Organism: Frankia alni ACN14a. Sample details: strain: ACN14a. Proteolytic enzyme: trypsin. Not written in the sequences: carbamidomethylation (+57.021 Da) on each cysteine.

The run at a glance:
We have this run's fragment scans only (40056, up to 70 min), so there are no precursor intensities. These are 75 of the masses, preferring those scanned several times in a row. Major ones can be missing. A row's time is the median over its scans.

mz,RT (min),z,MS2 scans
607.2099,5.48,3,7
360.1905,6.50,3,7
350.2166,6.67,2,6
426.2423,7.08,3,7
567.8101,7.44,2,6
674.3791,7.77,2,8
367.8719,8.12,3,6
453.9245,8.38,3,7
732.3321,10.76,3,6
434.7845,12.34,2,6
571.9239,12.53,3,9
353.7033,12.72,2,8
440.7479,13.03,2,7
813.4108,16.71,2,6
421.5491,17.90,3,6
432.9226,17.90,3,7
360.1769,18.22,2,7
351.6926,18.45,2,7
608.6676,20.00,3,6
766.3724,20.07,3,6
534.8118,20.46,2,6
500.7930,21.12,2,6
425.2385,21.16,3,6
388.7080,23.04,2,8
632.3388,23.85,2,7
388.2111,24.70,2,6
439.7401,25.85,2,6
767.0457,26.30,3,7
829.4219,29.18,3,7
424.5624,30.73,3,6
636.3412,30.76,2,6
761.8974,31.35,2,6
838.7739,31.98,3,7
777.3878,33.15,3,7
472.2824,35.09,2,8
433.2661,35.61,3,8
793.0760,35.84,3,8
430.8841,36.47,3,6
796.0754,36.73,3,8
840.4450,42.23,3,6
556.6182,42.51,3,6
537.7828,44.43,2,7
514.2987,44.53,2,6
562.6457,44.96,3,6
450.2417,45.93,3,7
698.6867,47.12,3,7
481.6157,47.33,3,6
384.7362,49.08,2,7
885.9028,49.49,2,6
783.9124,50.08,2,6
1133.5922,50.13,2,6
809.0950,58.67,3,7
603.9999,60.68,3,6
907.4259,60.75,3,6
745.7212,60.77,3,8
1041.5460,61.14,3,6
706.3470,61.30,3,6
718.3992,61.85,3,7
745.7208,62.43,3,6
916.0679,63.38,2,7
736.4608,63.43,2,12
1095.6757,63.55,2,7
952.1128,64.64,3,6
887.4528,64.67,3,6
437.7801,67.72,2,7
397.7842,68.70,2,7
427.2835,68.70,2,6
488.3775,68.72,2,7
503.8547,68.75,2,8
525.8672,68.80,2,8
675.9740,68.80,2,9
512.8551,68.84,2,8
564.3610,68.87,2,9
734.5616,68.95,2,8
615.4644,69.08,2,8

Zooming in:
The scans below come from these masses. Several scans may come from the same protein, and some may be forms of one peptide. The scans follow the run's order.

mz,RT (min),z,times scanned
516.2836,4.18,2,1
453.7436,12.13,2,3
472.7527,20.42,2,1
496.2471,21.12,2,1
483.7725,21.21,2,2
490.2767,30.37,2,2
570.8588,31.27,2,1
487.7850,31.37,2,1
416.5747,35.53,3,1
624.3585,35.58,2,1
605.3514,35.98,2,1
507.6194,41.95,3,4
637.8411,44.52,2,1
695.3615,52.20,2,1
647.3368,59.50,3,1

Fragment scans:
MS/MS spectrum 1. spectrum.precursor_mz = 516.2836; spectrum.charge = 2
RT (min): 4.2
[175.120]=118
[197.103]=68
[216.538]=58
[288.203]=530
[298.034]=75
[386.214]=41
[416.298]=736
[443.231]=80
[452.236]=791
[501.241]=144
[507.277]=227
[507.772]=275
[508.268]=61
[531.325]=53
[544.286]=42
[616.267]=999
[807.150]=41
Call: GRTADDIRK, 0.99
From: Pyridoxamine 5'-phosphate oxidase N-terminal domain-containing protein (FRAAL4255, Q0RHX6)
Annotation: [(197.10, "b2-NH3"), (386.21, "b4"), (416.30, "y3"), (443.23, "b8^2"), (501.24, "b5"), (507.28, "prec-H2O^2"), (507.77, "prec-NH3^2"), (531.33, "y4"), (616.27, "b6")]

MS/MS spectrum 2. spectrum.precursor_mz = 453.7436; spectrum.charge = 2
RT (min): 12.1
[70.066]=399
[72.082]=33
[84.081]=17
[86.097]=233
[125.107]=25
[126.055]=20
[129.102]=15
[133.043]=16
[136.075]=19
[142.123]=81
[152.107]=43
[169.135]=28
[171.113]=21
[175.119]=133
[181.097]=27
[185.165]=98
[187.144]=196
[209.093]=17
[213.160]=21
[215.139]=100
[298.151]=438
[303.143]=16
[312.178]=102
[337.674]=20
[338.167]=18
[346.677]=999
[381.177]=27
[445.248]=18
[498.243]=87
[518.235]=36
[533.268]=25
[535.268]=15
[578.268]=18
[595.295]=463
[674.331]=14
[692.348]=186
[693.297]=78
Call: LTPPGEHR, 0.99
From: Pyridoxamine 5'-phosphate oxidase N-terminal domain-containing protein (FRAAL4255, Q0RHX6)
Annotation: [(70.07, "imm. P"), (86.10, "imm. L/I"), (175.12, "y1"), (187.14, "a2"), (215.14, "b2"), (298.15, "y5^2"), (312.18, "y2"), (337.67, "y6-H2O^2"), (338.17, "y6-NH3^2"), (346.68, "y6^2"), (381.18, "internal PPGE"), (498.24, "y4"), (518.24, "internal PPGEH"), (578.27, "y5-NH3"), (595.30, "y5"), (674.33, "y6-H2O"), (692.35, "y6")]

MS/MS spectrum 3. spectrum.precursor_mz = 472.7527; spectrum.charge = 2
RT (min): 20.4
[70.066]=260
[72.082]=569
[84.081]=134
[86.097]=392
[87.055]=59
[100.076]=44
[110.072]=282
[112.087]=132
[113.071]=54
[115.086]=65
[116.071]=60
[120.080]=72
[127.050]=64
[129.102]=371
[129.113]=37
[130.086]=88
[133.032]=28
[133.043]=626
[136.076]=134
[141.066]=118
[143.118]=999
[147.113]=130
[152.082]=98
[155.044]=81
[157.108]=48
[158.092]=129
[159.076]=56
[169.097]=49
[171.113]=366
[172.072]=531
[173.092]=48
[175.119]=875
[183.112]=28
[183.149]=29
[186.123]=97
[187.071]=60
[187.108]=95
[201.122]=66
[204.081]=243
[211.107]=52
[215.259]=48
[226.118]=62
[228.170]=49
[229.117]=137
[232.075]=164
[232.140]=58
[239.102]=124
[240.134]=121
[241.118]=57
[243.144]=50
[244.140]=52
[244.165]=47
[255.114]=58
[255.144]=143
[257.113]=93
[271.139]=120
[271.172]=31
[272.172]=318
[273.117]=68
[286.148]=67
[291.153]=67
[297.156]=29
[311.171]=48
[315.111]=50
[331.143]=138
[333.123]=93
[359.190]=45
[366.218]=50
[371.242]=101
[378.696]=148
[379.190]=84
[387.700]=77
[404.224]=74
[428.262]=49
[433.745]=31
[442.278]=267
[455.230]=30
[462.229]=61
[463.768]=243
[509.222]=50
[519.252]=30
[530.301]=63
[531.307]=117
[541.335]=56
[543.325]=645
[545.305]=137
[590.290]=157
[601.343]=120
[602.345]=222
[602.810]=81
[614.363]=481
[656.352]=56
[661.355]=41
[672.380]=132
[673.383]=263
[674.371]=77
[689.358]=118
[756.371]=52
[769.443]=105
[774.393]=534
Call: AVCATAVPR, 0.99
From: AB hydrolase-1 domain-containing protein (FRAAL0993, Q0RS07)
Annotation: [(70.07, "imm. P"), (72.08, "imm. V"), (112.09, "imm. R-NH3"), (129.11, "imm. R"), (133.04, "imm. C(cam)"), (143.12, "a2"), (157.11, "y1-H2O"), (158.09, "y1-NH3"), (171.11, "b2"), (173.09, "internal AT"), (175.12, "y1"), (204.08, "internal CA-CO"), (232.08, "internal CA"), (255.14, "y2-NH3"), (272.17, "y2"), (315.11, "internal CAT-H2O"), (331.14, "b3"), (333.12, "internal CAT"), (371.24, "y3"), (378.70, "y7-H2O^2"), (379.19, "y7-NH3^2"), (387.70, "y7^2"), (442.28, "y4"), (543.33, "y5"), (614.36, "y6"), (774.39, "y7")]
Probable co-eluting peptide: GNVAAANLGR (2+), giving b2 172.07, y2 232.14, b3 271.14, y5 530.30, y6 601.34, y7 672.38

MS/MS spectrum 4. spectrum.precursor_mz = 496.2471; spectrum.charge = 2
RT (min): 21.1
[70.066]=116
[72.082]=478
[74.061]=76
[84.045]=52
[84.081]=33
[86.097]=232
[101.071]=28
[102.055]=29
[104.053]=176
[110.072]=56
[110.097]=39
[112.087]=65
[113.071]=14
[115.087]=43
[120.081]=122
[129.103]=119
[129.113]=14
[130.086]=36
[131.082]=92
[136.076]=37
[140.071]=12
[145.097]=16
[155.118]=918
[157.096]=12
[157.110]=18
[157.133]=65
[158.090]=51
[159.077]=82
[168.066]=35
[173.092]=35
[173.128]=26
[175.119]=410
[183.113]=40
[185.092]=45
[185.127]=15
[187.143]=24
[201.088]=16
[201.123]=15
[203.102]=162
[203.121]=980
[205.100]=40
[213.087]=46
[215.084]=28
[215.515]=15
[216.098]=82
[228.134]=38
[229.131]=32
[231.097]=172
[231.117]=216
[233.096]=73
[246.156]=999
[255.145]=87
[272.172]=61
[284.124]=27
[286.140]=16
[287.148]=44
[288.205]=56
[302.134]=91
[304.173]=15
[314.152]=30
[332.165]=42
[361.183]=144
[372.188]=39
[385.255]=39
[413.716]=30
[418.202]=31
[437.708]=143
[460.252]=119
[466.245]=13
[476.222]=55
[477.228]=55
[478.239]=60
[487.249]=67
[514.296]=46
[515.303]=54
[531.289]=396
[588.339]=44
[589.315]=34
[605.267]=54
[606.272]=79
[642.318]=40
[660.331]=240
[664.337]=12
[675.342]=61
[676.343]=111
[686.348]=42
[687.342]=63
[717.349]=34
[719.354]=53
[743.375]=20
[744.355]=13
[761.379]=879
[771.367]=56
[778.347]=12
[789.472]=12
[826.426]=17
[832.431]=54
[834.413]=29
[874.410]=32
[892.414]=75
Call: VMTEAVDAR, 0.99
From: AB hydrolase-1 domain-containing protein (FRAAL0993, Q0RS07)
Annotation: [(72.08, "imm. V"), (74.06, "imm. T"), (84.05, "imm. E-H2O"), (102.06, "imm. E"), (104.05, "imm. M"), (112.09, "imm. R-NH3"), (129.11, "imm. R"), (157.11, "y1-H2O"), (158.09, "y1-NH3"), (173.09, "internal EA-CO"), (175.12, "y1"), (201.09, "internal EA"), (203.10, "internal TE-CO"), (203.12, "a2"), (205.10, "internal MT-CO"), (213.09, "internal TE-H2O"), (215.08, "internal MT-H2O"), (229.13, "y2-NH3"), (231.10, "internal TE"), (231.12, "b2"), (233.10, "internal MT"), (246.16, "y2"), (284.12, "internal TEA-H2O"), (286.14, "internal AVD"), (302.13, "internal TEA"), (314.15, "b3-H2O"), (332.17, "b3"), (361.18, "y3"), (372.19, "y7-H2O^2"), (437.71, "y8-H2O^2"), (460.25, "y4"), (531.29, "y5"), (642.32, "y6-H2O"), (660.33, "y6"), (743.38, "y7-H2O"), (744.36, "y7-NH3"), (761.38, "y7"), (874.41, "y8-H2O"), (892.41, "y8")]

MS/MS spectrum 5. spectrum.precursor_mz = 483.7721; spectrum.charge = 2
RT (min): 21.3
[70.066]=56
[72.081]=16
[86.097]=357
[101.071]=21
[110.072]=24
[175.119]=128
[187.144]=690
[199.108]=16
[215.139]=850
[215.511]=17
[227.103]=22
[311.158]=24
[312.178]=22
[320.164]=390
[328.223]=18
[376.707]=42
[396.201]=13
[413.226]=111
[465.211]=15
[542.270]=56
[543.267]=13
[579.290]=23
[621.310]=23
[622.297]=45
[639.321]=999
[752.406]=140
Call: TLIPETHR, 0.99
From: Pyridoxamine 5'-phosphate oxidase N-terminal domain-containing protein (FRAAL4255, Q0RHX6)
Annotation: [(70.07, "imm. P"), (86.10, "imm. L/I"), (110.07, "imm. H"), (175.12, "y1"), (187.14, "a2"), (199.11, "internal PE-CO"), (215.14, "b2"), (227.10, "internal PE"), (311.16, "y5-H2O^2"), (312.18, "y2"), (320.16, "y5^2"), (328.22, "b3"), (376.71, "y6^2"), (396.20, "y3-NH3"), (413.23, "y3"), (465.21, "internal PETH"), (542.27, "y4"), (621.31, "y5-H2O"), (622.30, "y5-NH3"), (639.32, "y5"), (752.41, "y6")]

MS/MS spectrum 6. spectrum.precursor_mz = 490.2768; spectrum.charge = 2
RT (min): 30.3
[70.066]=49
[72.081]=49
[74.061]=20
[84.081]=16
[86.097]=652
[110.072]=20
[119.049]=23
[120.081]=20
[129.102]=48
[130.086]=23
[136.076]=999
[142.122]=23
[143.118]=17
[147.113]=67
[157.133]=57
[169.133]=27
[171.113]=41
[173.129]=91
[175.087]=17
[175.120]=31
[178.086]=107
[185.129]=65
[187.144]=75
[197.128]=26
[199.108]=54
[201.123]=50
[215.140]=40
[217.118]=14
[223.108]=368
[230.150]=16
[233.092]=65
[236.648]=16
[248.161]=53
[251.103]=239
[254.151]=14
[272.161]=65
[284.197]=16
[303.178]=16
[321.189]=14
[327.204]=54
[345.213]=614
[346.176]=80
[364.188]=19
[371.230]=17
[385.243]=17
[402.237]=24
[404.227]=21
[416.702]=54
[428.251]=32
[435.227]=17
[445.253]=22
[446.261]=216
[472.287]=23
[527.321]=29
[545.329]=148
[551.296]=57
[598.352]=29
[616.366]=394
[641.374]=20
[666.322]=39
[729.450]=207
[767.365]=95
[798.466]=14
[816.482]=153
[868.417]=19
Call: YSIAVTPTK, 0.99
From: Pyridoxamine 5'-phosphate oxidase N-terminal domain-containing protein (FRAAL4255, Q0RHX6)
Annotation: [(70.07, "imm. P"), (72.08, "imm. V"), (74.06, "imm. T"), (84.08, "imm. K-NH3"), (86.10, "imm. L/I"), (129.10, "y1-H2O"), (130.09, "y1-NH3"), (136.08, "imm. Y"), (143.12, "internal AV-CO"), (147.11, "y1"), (157.13, "internal IA-CO"), (171.11, "internal AV"), (173.13, "internal SI-CO"), (185.13, "internal IA"), (199.11, "internal TP"), (201.12, "internal SI"), (223.11, "a2"), (230.15, "y2-H2O"), (233.09, "b2-H2O"), (248.16, "y2"), (251.10, "b2"), (254.15, "internal SIA-H2O"), (272.16, "internal SIA"), (284.20, "internal IAV"), (327.20, "y3-H2O"), (345.21, "y3"), (346.18, "b3-H2O"), (364.19, "b3"), (371.23, "internal SIAV"), (385.24, "internal IAVT"), (428.25, "y4-H2O"), (435.23, "b4"), (446.26, "y4"), (527.32, "y5-H2O"), (545.33, "y5"), (598.35, "y6-H2O"), (616.37, "y6"), (729.45, "y7"), (798.47, "y8-H2O"), (816.48, "y8")]

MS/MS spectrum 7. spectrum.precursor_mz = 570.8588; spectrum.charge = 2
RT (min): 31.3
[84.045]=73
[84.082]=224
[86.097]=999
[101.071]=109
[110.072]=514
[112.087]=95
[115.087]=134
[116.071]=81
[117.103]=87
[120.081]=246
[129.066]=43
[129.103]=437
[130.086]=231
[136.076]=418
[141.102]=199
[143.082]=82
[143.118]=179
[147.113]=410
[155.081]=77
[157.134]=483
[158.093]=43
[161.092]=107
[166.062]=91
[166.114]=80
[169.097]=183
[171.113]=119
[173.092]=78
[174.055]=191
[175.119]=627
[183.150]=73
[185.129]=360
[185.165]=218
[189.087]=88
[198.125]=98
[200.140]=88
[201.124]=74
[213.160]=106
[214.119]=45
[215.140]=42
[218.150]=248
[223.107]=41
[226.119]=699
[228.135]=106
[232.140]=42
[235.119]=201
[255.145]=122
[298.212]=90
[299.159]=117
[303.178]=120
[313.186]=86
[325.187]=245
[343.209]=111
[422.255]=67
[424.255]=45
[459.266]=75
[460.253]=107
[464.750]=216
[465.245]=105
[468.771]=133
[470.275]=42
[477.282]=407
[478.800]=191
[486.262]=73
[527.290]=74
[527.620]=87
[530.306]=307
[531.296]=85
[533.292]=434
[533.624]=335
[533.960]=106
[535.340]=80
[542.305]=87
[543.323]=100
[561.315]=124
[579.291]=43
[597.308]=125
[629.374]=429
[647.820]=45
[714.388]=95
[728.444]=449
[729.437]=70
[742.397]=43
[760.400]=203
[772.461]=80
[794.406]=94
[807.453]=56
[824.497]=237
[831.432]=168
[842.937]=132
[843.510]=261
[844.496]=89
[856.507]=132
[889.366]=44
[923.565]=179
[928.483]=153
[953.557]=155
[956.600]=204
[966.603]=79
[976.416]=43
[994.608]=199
Call: ALIALRGEVAK, 0.99
From: Regulatory protein (FRAAL1298, Q0RR63)
Annotation: [(84.05, "imm. E-H2O"), (84.08, "imm. K-NH3"), (86.10, "imm. L/I"), (112.09, "imm. R-NH3"), (129.10, "y1-H2O"), (130.09, "y1-NH3"), (147.11, "y1"), (157.13, "a2"), (185.13, "b2"), (200.14, "y2-H2O"), (201.12, "y2-NH3"), (218.15, "y2"), (298.21, "b3"), (422.26, "y8^2"), (478.80, "y9^2"), (486.26, "y5-NH3"), (535.34, "y10^2"), (772.46, "y7"), (824.50, "b8"), (843.51, "y8"), (923.57, "b9"), (956.60, "y9"), (994.61, "b10")]
Probable co-eluting peptide: STPQVVGLANR (2+), giving y1 175.12, b2 189.09, y5 530.31, y6 629.37, y7 728.44, y9 953.56

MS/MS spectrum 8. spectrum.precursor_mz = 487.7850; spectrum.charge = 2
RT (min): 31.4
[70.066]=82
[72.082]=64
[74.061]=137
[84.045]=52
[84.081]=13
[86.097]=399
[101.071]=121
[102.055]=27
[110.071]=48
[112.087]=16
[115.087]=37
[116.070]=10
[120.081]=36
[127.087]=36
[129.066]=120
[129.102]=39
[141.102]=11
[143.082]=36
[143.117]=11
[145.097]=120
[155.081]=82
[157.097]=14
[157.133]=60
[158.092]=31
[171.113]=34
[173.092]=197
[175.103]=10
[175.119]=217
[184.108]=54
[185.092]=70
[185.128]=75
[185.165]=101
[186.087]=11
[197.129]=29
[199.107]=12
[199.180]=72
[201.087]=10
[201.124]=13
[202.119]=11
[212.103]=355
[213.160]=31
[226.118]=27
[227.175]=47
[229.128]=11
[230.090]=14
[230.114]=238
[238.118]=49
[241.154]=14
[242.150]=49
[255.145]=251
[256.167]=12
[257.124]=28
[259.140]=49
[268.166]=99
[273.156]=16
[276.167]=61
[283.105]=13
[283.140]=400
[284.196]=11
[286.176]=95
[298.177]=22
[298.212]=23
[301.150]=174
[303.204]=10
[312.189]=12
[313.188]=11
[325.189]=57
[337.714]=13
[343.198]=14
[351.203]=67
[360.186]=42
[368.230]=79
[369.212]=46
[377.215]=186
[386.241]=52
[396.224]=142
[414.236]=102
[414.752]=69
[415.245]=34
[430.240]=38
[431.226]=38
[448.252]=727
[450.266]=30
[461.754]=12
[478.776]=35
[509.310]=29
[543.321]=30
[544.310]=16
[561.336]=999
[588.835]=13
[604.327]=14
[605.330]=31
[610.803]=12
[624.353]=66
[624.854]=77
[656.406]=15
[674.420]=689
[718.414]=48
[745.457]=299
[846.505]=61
Call: GATALLATTR, 0.99
From: Regulatory protein (FRAAL1298, Q0RR63)
Annotation: [(74.06, "imm. T"), (86.10, "imm. L/I"), (101.07, "a2"), (112.09, "imm. R-NH3"), (129.07, "b2"), (145.10, "internal AT-CO"), (155.08, "internal AT-H2O"), (157.13, "internal AL-CO"), (158.09, "y1-NH3"), (173.09, "internal AT"), (175.12, "y1"), (185.13, "internal AL"), (199.18, "internal LL-CO"), (202.12, "a3"), (212.10, "b3-H2O"), (227.18, "internal LL"), (230.11, "b3"), (259.14, "y2-NH3"), (268.17, "internal TAL-H2O"), (273.16, "a4"), (276.17, "y2"), (283.14, "b4-H2O"), (286.18, "internal TAL"), (298.21, "internal ALL"), (301.15, "b4"), (337.71, "y6^2"), (360.19, "y3-NH3"), (377.22, "y3"), (386.24, "a5"), (396.22, "b5-H2O"), (414.24, "b5"), (414.75, "y8-H2O^2"), (415.25, "y8-NH3^2"), (430.24, "y4-H2O"), (431.23, "y4-NH3"), (448.25, "y4"), (450.27, "y9-H2O^2"), (478.78, "prec-H2O^2"), (509.31, "b6-H2O"), (543.32, "y5-H2O"), (544.31, "y5-NH3"), (561.34, "y5"), (656.41, "y6-H2O"), (674.42, "y6"), (745.46, "y7"), (846.51, "y8")]

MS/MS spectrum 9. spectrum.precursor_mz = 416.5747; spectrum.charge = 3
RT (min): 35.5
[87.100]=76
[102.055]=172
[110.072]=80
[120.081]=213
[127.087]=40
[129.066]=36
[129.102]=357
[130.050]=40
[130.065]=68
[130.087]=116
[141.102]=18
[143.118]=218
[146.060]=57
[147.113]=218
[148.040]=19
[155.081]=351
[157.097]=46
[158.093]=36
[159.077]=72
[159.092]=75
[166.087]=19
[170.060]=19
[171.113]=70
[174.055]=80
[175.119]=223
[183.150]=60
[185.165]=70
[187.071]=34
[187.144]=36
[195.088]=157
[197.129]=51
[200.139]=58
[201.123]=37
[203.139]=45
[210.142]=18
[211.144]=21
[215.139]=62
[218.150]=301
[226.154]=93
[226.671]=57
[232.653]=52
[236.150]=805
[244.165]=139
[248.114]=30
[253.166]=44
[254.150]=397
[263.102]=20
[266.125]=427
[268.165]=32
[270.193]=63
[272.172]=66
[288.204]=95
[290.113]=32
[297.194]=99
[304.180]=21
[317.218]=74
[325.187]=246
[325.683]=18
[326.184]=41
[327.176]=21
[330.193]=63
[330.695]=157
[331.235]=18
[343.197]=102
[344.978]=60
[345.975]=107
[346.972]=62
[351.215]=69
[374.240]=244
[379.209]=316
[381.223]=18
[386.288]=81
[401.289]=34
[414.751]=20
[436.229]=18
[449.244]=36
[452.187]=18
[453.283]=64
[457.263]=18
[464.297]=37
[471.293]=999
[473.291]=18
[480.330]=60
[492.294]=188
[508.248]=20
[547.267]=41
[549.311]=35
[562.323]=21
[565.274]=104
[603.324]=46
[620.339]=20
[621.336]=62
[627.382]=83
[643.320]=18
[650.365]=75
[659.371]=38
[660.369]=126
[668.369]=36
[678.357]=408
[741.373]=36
Call: GHALLEGVPGVAK, 0.99
From: Regulatory protein (FRAAL1298, Q0RR63)
Annotation: [(102.06, "imm. E"), (110.07, "imm. H"), (127.09, "internal PG-CO"), (129.10, "y1-H2O"), (130.09, "y1-NH3"), (143.12, "internal VA-CO"), (147.11, "y1"), (155.08, "internal PG"), (157.10, "internal GV"), (159.08, "internal EG-CO"), (171.11, "internal VA"), (187.07, "internal EG"), (195.09, "b2"), (197.13, "internal VP"), (200.14, "y2-H2O"), (201.12, "y2-NH3"), (218.15, "y2"), (236.15, "y5^2"), (248.11, "b3-H2O"), (254.15, "internal GVP"), (266.13, "b3"), (317.22, "y3"), (325.19, "internal PGVA"), (351.22, "a4"), (374.24, "y4"), (379.21, "b4"), (464.30, "a5"), (471.29, "y5"), (492.29, "b5"), (603.32, "b6-H2O"), (621.34, "b6"), (627.38, "y7"), (650.37, "a7"), (678.36, "b7")]

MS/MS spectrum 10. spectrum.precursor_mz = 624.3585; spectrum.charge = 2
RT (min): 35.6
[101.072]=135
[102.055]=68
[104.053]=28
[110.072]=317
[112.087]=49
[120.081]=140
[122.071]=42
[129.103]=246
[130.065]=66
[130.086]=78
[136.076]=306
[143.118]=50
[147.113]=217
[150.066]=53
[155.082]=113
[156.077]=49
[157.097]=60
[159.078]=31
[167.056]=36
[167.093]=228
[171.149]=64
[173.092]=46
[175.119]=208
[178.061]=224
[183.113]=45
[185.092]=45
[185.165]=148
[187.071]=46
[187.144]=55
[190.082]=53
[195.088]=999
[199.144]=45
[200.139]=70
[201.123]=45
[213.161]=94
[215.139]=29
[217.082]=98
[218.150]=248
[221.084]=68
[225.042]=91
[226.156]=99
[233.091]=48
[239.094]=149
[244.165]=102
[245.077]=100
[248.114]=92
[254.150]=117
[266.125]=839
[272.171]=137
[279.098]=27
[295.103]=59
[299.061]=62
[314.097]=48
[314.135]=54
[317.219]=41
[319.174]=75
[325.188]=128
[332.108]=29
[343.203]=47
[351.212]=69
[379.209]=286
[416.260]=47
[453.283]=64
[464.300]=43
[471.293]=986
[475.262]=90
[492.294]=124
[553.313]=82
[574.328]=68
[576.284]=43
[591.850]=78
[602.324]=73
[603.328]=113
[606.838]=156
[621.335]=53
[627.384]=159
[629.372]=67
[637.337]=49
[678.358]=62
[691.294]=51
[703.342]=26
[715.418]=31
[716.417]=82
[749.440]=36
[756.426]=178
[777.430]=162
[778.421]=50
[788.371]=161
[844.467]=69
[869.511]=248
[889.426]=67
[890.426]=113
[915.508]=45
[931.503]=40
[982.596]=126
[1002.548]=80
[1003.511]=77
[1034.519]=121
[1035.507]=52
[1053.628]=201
Same neutral mass as scan 9, in a different charge state and at about the same time. The peaks in common include scan 9's b5, b6, b7, y1, y2, y3, y5 and y7.
Call: GHALLEGVPGVAK, 0.99
From: Regulatory protein (FRAAL1298, Q0RR63)
Annotation: [(102.06, "imm. E"), (110.07, "imm. H"), (129.10, "y1-H2O"), (130.09, "y1-NH3"), (147.11, "y1"), (155.08, "internal PG"), (157.10, "internal GV"), (159.08, "internal EG-CO"), (167.09, "a2"), (187.07, "internal EG"), (195.09, "b2"), (200.14, "y2-H2O"), (201.12, "y2-NH3"), (218.15, "y2"), (248.11, "b3-H2O"), (254.15, "internal GVP"), (266.13, "b3"), (317.22, "y3"), (325.19, "internal PGVA"), (351.21, "a4"), (379.21, "b4"), (464.30, "a5"), (471.29, "y5"), (492.29, "b5"), (603.33, "b6-H2O"), (621.34, "b6"), (627.38, "y7"), (678.36, "b7"), (756.43, "y8"), (777.43, "b8"), (869.51, "y9"), (931.50, "b10"), (982.60, "y10"), (1053.63, "y11")]

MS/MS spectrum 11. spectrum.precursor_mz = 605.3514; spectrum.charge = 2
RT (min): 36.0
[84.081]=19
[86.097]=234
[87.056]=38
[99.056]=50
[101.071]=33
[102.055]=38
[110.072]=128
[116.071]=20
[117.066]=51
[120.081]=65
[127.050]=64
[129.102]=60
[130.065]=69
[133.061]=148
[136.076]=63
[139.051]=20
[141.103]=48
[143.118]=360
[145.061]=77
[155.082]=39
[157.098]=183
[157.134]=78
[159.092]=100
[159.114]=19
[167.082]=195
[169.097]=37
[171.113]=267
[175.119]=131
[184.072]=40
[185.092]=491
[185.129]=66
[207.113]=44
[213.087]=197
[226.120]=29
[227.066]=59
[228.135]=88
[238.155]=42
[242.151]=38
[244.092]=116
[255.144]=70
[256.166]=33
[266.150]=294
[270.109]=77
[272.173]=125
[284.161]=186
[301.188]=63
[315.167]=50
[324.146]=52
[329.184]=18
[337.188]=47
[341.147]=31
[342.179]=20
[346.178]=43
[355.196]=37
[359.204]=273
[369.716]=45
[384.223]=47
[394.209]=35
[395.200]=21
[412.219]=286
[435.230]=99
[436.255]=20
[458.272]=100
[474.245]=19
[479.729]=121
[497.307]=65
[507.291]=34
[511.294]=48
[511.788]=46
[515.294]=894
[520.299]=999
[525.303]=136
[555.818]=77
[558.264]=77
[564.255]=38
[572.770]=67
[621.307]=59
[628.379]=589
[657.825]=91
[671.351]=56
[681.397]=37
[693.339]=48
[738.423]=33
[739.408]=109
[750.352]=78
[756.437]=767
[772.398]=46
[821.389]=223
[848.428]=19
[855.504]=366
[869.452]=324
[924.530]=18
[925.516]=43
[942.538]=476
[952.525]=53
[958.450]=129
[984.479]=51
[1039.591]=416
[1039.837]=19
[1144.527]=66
Call: VAPSVQLGVSPR, 0.99
From: Regulatory protein (FRAAL1298, Q0RR63)
Annotation: [(86.10, "imm. L/I"), (101.07, "imm. Q"), (129.10, "internal GV-CO"), (141.10, "internal AP-CO"), (143.12, "a2"), (157.10, "internal GV"), (167.08, "internal PS-H2O"), (169.10, "internal AP"), (171.11, "b2"), (175.12, "y1"), (185.09, "internal PS"), (228.14, "internal VQ"), (242.15, "internal QL"), (255.14, "y2-NH3"), (266.15, "internal PSV-H2O"), (272.17, "y2"), (284.16, "internal PSV"), (315.17, "internal SVQ"), (337.19, "b4-H2O"), (342.18, "y3-NH3"), (355.20, "b4"), (359.20, "y3"), (369.72, "y7-H2O^2"), (412.22, "internal PSVQ"), (436.26, "b5-H2O"), (458.27, "y4"), (511.29, "y10-H2O^2"), (511.79, "y10-NH3^2"), (515.29, "y5"), (520.30, "y10^2"), (525.30, "internal PSVQL"), (555.82, "y11^2"), (628.38, "y6"), (738.42, "y7-H2O"), (739.41, "y7-NH3"), (756.44, "y7"), (855.50, "y8"), (924.53, "y9-H2O"), (925.52, "y9-NH3"), (942.54, "y9"), (1039.59, "y10")]
Probable co-eluting peptide: GSGNDAGIWHAEFQNGR (3+), giving b2 145.06, y4 474.25, y5 621.31, y6 750.35, y7 821.39, y8 958.45, y9 1144.53

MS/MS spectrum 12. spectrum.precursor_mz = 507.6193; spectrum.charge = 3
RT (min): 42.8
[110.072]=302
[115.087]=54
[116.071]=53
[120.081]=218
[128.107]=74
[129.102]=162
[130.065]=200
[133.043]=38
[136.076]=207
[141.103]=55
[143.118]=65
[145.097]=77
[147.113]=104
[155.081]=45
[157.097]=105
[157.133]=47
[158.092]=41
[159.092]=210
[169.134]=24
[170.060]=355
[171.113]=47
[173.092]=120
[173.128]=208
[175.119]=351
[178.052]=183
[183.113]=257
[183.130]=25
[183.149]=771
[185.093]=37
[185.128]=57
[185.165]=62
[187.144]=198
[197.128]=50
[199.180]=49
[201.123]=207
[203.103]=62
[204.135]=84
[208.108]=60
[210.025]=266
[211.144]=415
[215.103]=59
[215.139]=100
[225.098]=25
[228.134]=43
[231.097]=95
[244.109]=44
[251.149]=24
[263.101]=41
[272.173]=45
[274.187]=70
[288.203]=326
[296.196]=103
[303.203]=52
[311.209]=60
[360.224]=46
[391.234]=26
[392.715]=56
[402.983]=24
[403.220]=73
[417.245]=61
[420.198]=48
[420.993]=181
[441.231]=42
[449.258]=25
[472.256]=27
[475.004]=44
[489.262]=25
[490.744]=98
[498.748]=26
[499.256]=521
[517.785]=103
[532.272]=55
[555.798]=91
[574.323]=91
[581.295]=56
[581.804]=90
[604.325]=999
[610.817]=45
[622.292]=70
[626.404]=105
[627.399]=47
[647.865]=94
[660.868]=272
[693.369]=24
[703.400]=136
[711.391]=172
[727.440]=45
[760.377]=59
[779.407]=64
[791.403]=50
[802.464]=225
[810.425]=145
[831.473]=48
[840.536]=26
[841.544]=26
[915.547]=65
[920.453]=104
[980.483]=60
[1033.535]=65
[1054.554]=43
Call: VTLPLPPRDDEIR, 0.99
From: Regulatory protein (FRAAL1298, Q0RR63)
Annotation: [(158.09, "y1-NH3"), (173.13, "a2"), (175.12, "y1"), (183.11, "b2-H2O"), (201.12, "b2"), (288.20, "y2"), (296.20, "b3-H2O"), (403.22, "y10^3"), (417.25, "y3"), (490.74, "y8-NH3^2"), (499.26, "y8^2"), (532.27, "y4"), (555.80, "y9^2"), (604.33, "y10^2"), (660.87, "y11^2"), (711.39, "y12^2"), (980.48, "y8-NH3")]
Probable co-eluting peptide: PLVTLEGVGK (2+), giving y1 147.11, y2 204.14, b2 211.14, y3 303.20, y4 360.22, y7 703.40, y8 802.46, y9 915.55

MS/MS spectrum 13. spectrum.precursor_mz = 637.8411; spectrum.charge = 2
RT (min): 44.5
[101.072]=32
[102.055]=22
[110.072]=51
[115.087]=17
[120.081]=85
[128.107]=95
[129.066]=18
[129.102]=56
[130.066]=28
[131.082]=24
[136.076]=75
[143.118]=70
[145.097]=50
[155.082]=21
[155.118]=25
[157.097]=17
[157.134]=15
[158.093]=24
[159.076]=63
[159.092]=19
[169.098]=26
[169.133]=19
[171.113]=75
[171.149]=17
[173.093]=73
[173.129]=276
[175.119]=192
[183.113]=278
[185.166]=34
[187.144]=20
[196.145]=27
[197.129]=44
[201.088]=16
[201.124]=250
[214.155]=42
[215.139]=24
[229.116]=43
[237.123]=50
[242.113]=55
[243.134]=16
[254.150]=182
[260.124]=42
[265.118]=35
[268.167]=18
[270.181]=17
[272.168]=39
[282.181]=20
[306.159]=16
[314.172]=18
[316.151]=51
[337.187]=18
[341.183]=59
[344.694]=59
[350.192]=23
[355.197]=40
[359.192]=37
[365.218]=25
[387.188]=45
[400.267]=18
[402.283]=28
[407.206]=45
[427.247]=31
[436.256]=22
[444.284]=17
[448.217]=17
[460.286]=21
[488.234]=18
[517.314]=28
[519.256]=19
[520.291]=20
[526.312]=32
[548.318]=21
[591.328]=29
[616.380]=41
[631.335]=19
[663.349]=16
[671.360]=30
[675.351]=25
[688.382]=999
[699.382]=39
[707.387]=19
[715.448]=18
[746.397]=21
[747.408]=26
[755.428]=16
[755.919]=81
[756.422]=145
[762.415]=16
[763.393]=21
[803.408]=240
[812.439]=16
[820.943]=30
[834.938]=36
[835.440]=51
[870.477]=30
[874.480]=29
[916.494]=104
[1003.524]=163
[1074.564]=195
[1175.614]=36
Call: VTASLDPALTMR, 0.99
From: AB hydrolase-1 domain-containing protein (FRAAL0993, Q0RS07)
Annotation: [(131.08, "internal AS-CO"), (145.10, "internal TA-CO"), (155.08, "internal TA-H2O"), (158.09, "y1-NH3"), (159.08, "internal AS"), (169.10, "internal PA"), (173.09, "internal TA"), (173.13, "a2"), (175.12, "y1"), (183.11, "b2-H2O"), (187.14, "internal LT-CO"), (197.13, "internal LT-H2O"), (201.12, "b2"), (215.14, "internal LT"), (229.12, "internal LD"), (242.11, "internal TAS-H2O"), (254.15, "b3-H2O"), (260.12, "internal TAS"), (282.18, "internal PAL"), (306.16, "y2"), (316.15, "internal SLD"), (341.18, "b4-H2O"), (344.69, "y6^2"), (359.19, "b4"), (387.19, "internal ASLD"), (407.21, "y3"), (520.29, "y4"), (591.33, "y5"), (671.36, "y6-NH3"), (688.38, "y6"), (803.41, "y7"), (916.49, "y8"), (1003.52, "y9"), (1074.56, "y10"), (1175.61, "y11")]

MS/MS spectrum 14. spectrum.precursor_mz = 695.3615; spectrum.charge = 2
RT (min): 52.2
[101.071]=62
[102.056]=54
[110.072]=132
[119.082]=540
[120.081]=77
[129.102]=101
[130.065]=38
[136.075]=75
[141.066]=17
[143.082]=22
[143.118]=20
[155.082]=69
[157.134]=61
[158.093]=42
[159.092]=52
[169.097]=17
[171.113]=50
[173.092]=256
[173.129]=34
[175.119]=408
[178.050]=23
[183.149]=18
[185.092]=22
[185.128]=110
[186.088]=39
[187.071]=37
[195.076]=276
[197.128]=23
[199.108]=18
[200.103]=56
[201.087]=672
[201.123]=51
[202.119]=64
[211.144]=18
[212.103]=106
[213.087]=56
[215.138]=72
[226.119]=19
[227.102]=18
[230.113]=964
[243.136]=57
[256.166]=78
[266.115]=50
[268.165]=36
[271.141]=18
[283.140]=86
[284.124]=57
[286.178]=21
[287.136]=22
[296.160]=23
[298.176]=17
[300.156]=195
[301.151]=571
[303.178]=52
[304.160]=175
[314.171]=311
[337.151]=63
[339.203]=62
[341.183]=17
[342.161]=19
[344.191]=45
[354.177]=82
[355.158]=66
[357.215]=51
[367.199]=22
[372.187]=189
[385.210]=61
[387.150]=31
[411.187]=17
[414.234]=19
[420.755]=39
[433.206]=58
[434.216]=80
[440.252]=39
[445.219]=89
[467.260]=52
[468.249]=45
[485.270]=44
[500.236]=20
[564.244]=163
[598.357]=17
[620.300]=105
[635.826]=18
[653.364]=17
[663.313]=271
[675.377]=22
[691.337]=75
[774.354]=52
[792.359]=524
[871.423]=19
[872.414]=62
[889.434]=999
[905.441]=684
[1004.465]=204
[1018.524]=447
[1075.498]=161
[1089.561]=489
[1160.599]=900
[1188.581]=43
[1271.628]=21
Call: TQAALLEVMEER, 0.90
From: Regulatory protein (FRAAL1298, Q0RR63)
Annotation: [(101.07, "imm. Q"), (102.06, "imm. E"), (143.08, "internal AA"), (157.13, "internal AL-CO"), (158.09, "y1-NH3"), (175.12, "y1"), (185.13, "internal AL"), (200.10, "internal QA"), (202.12, "a2"), (212.10, "b2-H2O"), (213.09, "b2-NH3"), (215.14, "internal LE-CO"), (230.11, "b2"), (243.14, "internal LE"), (256.17, "internal AAL"), (271.14, "internal QAA"), (283.14, "b3-H2O"), (284.12, "b3-NH3"), (287.14, "y2-NH3"), (301.15, "b3"), (304.16, "y2"), (344.19, "a4"), (354.18, "b4-H2O"), (355.16, "b4-NH3"), (372.19, "b4"), (433.21, "y3"), (467.26, "b5-H2O"), (468.25, "b5-NH3"), (485.27, "b5"), (564.24, "y4"), (598.36, "b6"), (635.83, "y11-H2O^2"), (663.31, "y5"), (792.36, "y6"), (905.44, "y7"), (1018.52, "y8"), (1089.56, "y9"), (1160.60, "y10"), (1271.63, "y11-NH3")]

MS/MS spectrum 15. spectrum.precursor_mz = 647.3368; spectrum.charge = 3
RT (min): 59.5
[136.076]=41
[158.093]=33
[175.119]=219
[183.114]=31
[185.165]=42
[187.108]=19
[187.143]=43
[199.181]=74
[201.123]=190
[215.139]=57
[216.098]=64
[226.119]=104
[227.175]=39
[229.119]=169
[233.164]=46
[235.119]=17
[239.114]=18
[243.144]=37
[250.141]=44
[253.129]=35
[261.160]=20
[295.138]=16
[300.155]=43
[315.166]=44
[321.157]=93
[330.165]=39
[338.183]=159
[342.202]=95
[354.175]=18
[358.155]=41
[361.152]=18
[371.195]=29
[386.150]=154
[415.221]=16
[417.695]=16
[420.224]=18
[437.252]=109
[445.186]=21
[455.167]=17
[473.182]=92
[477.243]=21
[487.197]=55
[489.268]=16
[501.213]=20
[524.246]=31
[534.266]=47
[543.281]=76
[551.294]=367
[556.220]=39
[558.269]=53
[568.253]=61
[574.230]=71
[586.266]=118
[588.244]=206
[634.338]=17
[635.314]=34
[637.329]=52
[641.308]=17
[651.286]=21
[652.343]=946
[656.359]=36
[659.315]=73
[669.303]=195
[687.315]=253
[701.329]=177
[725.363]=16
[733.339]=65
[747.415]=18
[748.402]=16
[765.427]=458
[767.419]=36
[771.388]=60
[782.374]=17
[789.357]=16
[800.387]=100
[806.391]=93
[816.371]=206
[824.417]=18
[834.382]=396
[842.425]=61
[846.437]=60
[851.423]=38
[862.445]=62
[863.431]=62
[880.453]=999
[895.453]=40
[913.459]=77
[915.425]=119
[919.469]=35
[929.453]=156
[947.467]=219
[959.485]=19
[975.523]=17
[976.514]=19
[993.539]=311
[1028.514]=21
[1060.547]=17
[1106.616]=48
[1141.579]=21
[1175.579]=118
Call: TPQCSLFLLDITNVYR, 0.99
From: Pyridoxamine 5'-phosphate oxidase N-terminal domain-containing protein (FRAAL4255, Q0RHX6)
Annotation: [(136.08, "imm. Y"), (158.09, "y1-NH3"), (175.12, "y1"), (183.11, "internal SL-H2O"), (187.14, "internal IT-CO"), (199.18, "internal LL-CO"), (201.12, "internal SL"), (215.14, "internal IT"), (216.10, "internal TN"), (226.12, "internal PQ"), (227.18, "internal LL"), (229.12, "internal LD"), (233.16, "internal LF-CO"), (261.16, "internal LF"), (315.17, "internal TNV"), (321.16, "y2-NH3"), (330.17, "internal DIT"), (338.18, "y2"), (342.20, "internal LLD"), (361.15, "internal CSL"), (386.15, "internal PQC"), (420.22, "y3-NH3"), (437.25, "y3"), (473.18, "internal PQCS"), (487.20, "b4"), (489.27, "internal FLLD"), (534.27, "y4-NH3"), (551.29, "y4"), (556.22, "b5-H2O"), (574.23, "b5"), (586.27, "internal PQCSL"), (635.31, "y5-NH3"), (652.34, "y5"), (659.32, "a6"), (669.30, "b6-H2O"), (687.32, "b6"), (733.34, "internal PQCSLF"), (747.42, "y6-H2O"), (748.40, "y6-NH3"), (765.43, "y6"), (806.39, "a7"), (816.37, "b7-H2O"), (834.38, "b7"), (862.45, "y7-H2O"), (863.43, "y7-NH3"), (880.45, "y7"), (919.47, "a8"), (929.45, "b8-H2O"), (947.47, "b8"), (975.52, "y8-H2O"), (976.51, "y8-NH3"), (993.54, "y8"), (1060.55, "b9"), (1106.62, "y9"), (1175.58, "b10")]

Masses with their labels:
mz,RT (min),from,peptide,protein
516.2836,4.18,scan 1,GRTADDIRK,Pyridoxamine 5'-phosphate oxidase N-terminal domain-containing protein (Q0RHX6)
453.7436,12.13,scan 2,LTPPGEHR,Pyridoxamine 5'-phosphate oxidase N-terminal domain-containing protein (Q0RHX6)
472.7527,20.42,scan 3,AVCATAVPR,AB hydrolase-1 domain-containing protein (Q0RS07)
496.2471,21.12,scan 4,VMTEAVDAR,AB hydrolase-1 domain-containing protein (Q0RS07)
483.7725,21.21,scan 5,TLIPETHR,Pyridoxamine 5'-phosphate oxidase N-terminal domain-containing protein (Q0RHX6)
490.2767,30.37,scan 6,YSIAVTPTK,Pyridoxamine 5'-phosphate oxidase N-terminal domain-containing protein (Q0RHX6)
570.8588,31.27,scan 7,ALIALRGEVAK,Regulatory protein (Q0RR63)
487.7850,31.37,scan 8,GATALLATTR,Regulatory protein (Q0RR63)
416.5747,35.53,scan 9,GHALLEGVPGVAK,Regulatory protein (Q0RR63)
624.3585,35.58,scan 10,GHALLEGVPGVAK,Regulatory protein (Q0RR63)
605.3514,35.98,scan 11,VAPSVQLGVSPR,Regulatory protein (Q0RR63)
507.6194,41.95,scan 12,VTLPLPPRDDEIR,Regulatory protein (Q0RR63)
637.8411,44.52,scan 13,VTASLDPALTMR,AB hydrolase-1 domain-containing protein (Q0RS07)
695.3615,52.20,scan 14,TQAALLEVMEER,Regulatory protein (Q0RR63)
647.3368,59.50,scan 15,TPQCSLFLLDITNVYR,Pyridoxamine 5'-phosphate oxidase N-terminal domain-containing protein (Q0RHX6)

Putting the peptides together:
- Scans 1, 2, 5, 6 and 15: 5 peptides of Pyridoxamine 5'-phosphate oxidase N-terminal domain-containing protein (FRAAL4255, Q0RHX6). These scans cover residues 2-9, 60-75 and 102-127 of its 132 residues.
- Scans 3, 4 and 13: 3 peptides of AB hydrolase-1 domain-containing protein (FRAAL0993, Q0RS07). These scans cover residues 167-175, 198-209 and 270-278 of its 278 residues.
- Scans 7, 8, 9, 10, 11, 12 and 14: 6 peptides of Regulatory protein (FRAAL1298, Q0RR63). These scans cover residues 20-30, 50-62, 128-139, 183-195 and 252-273 of its 329 residues.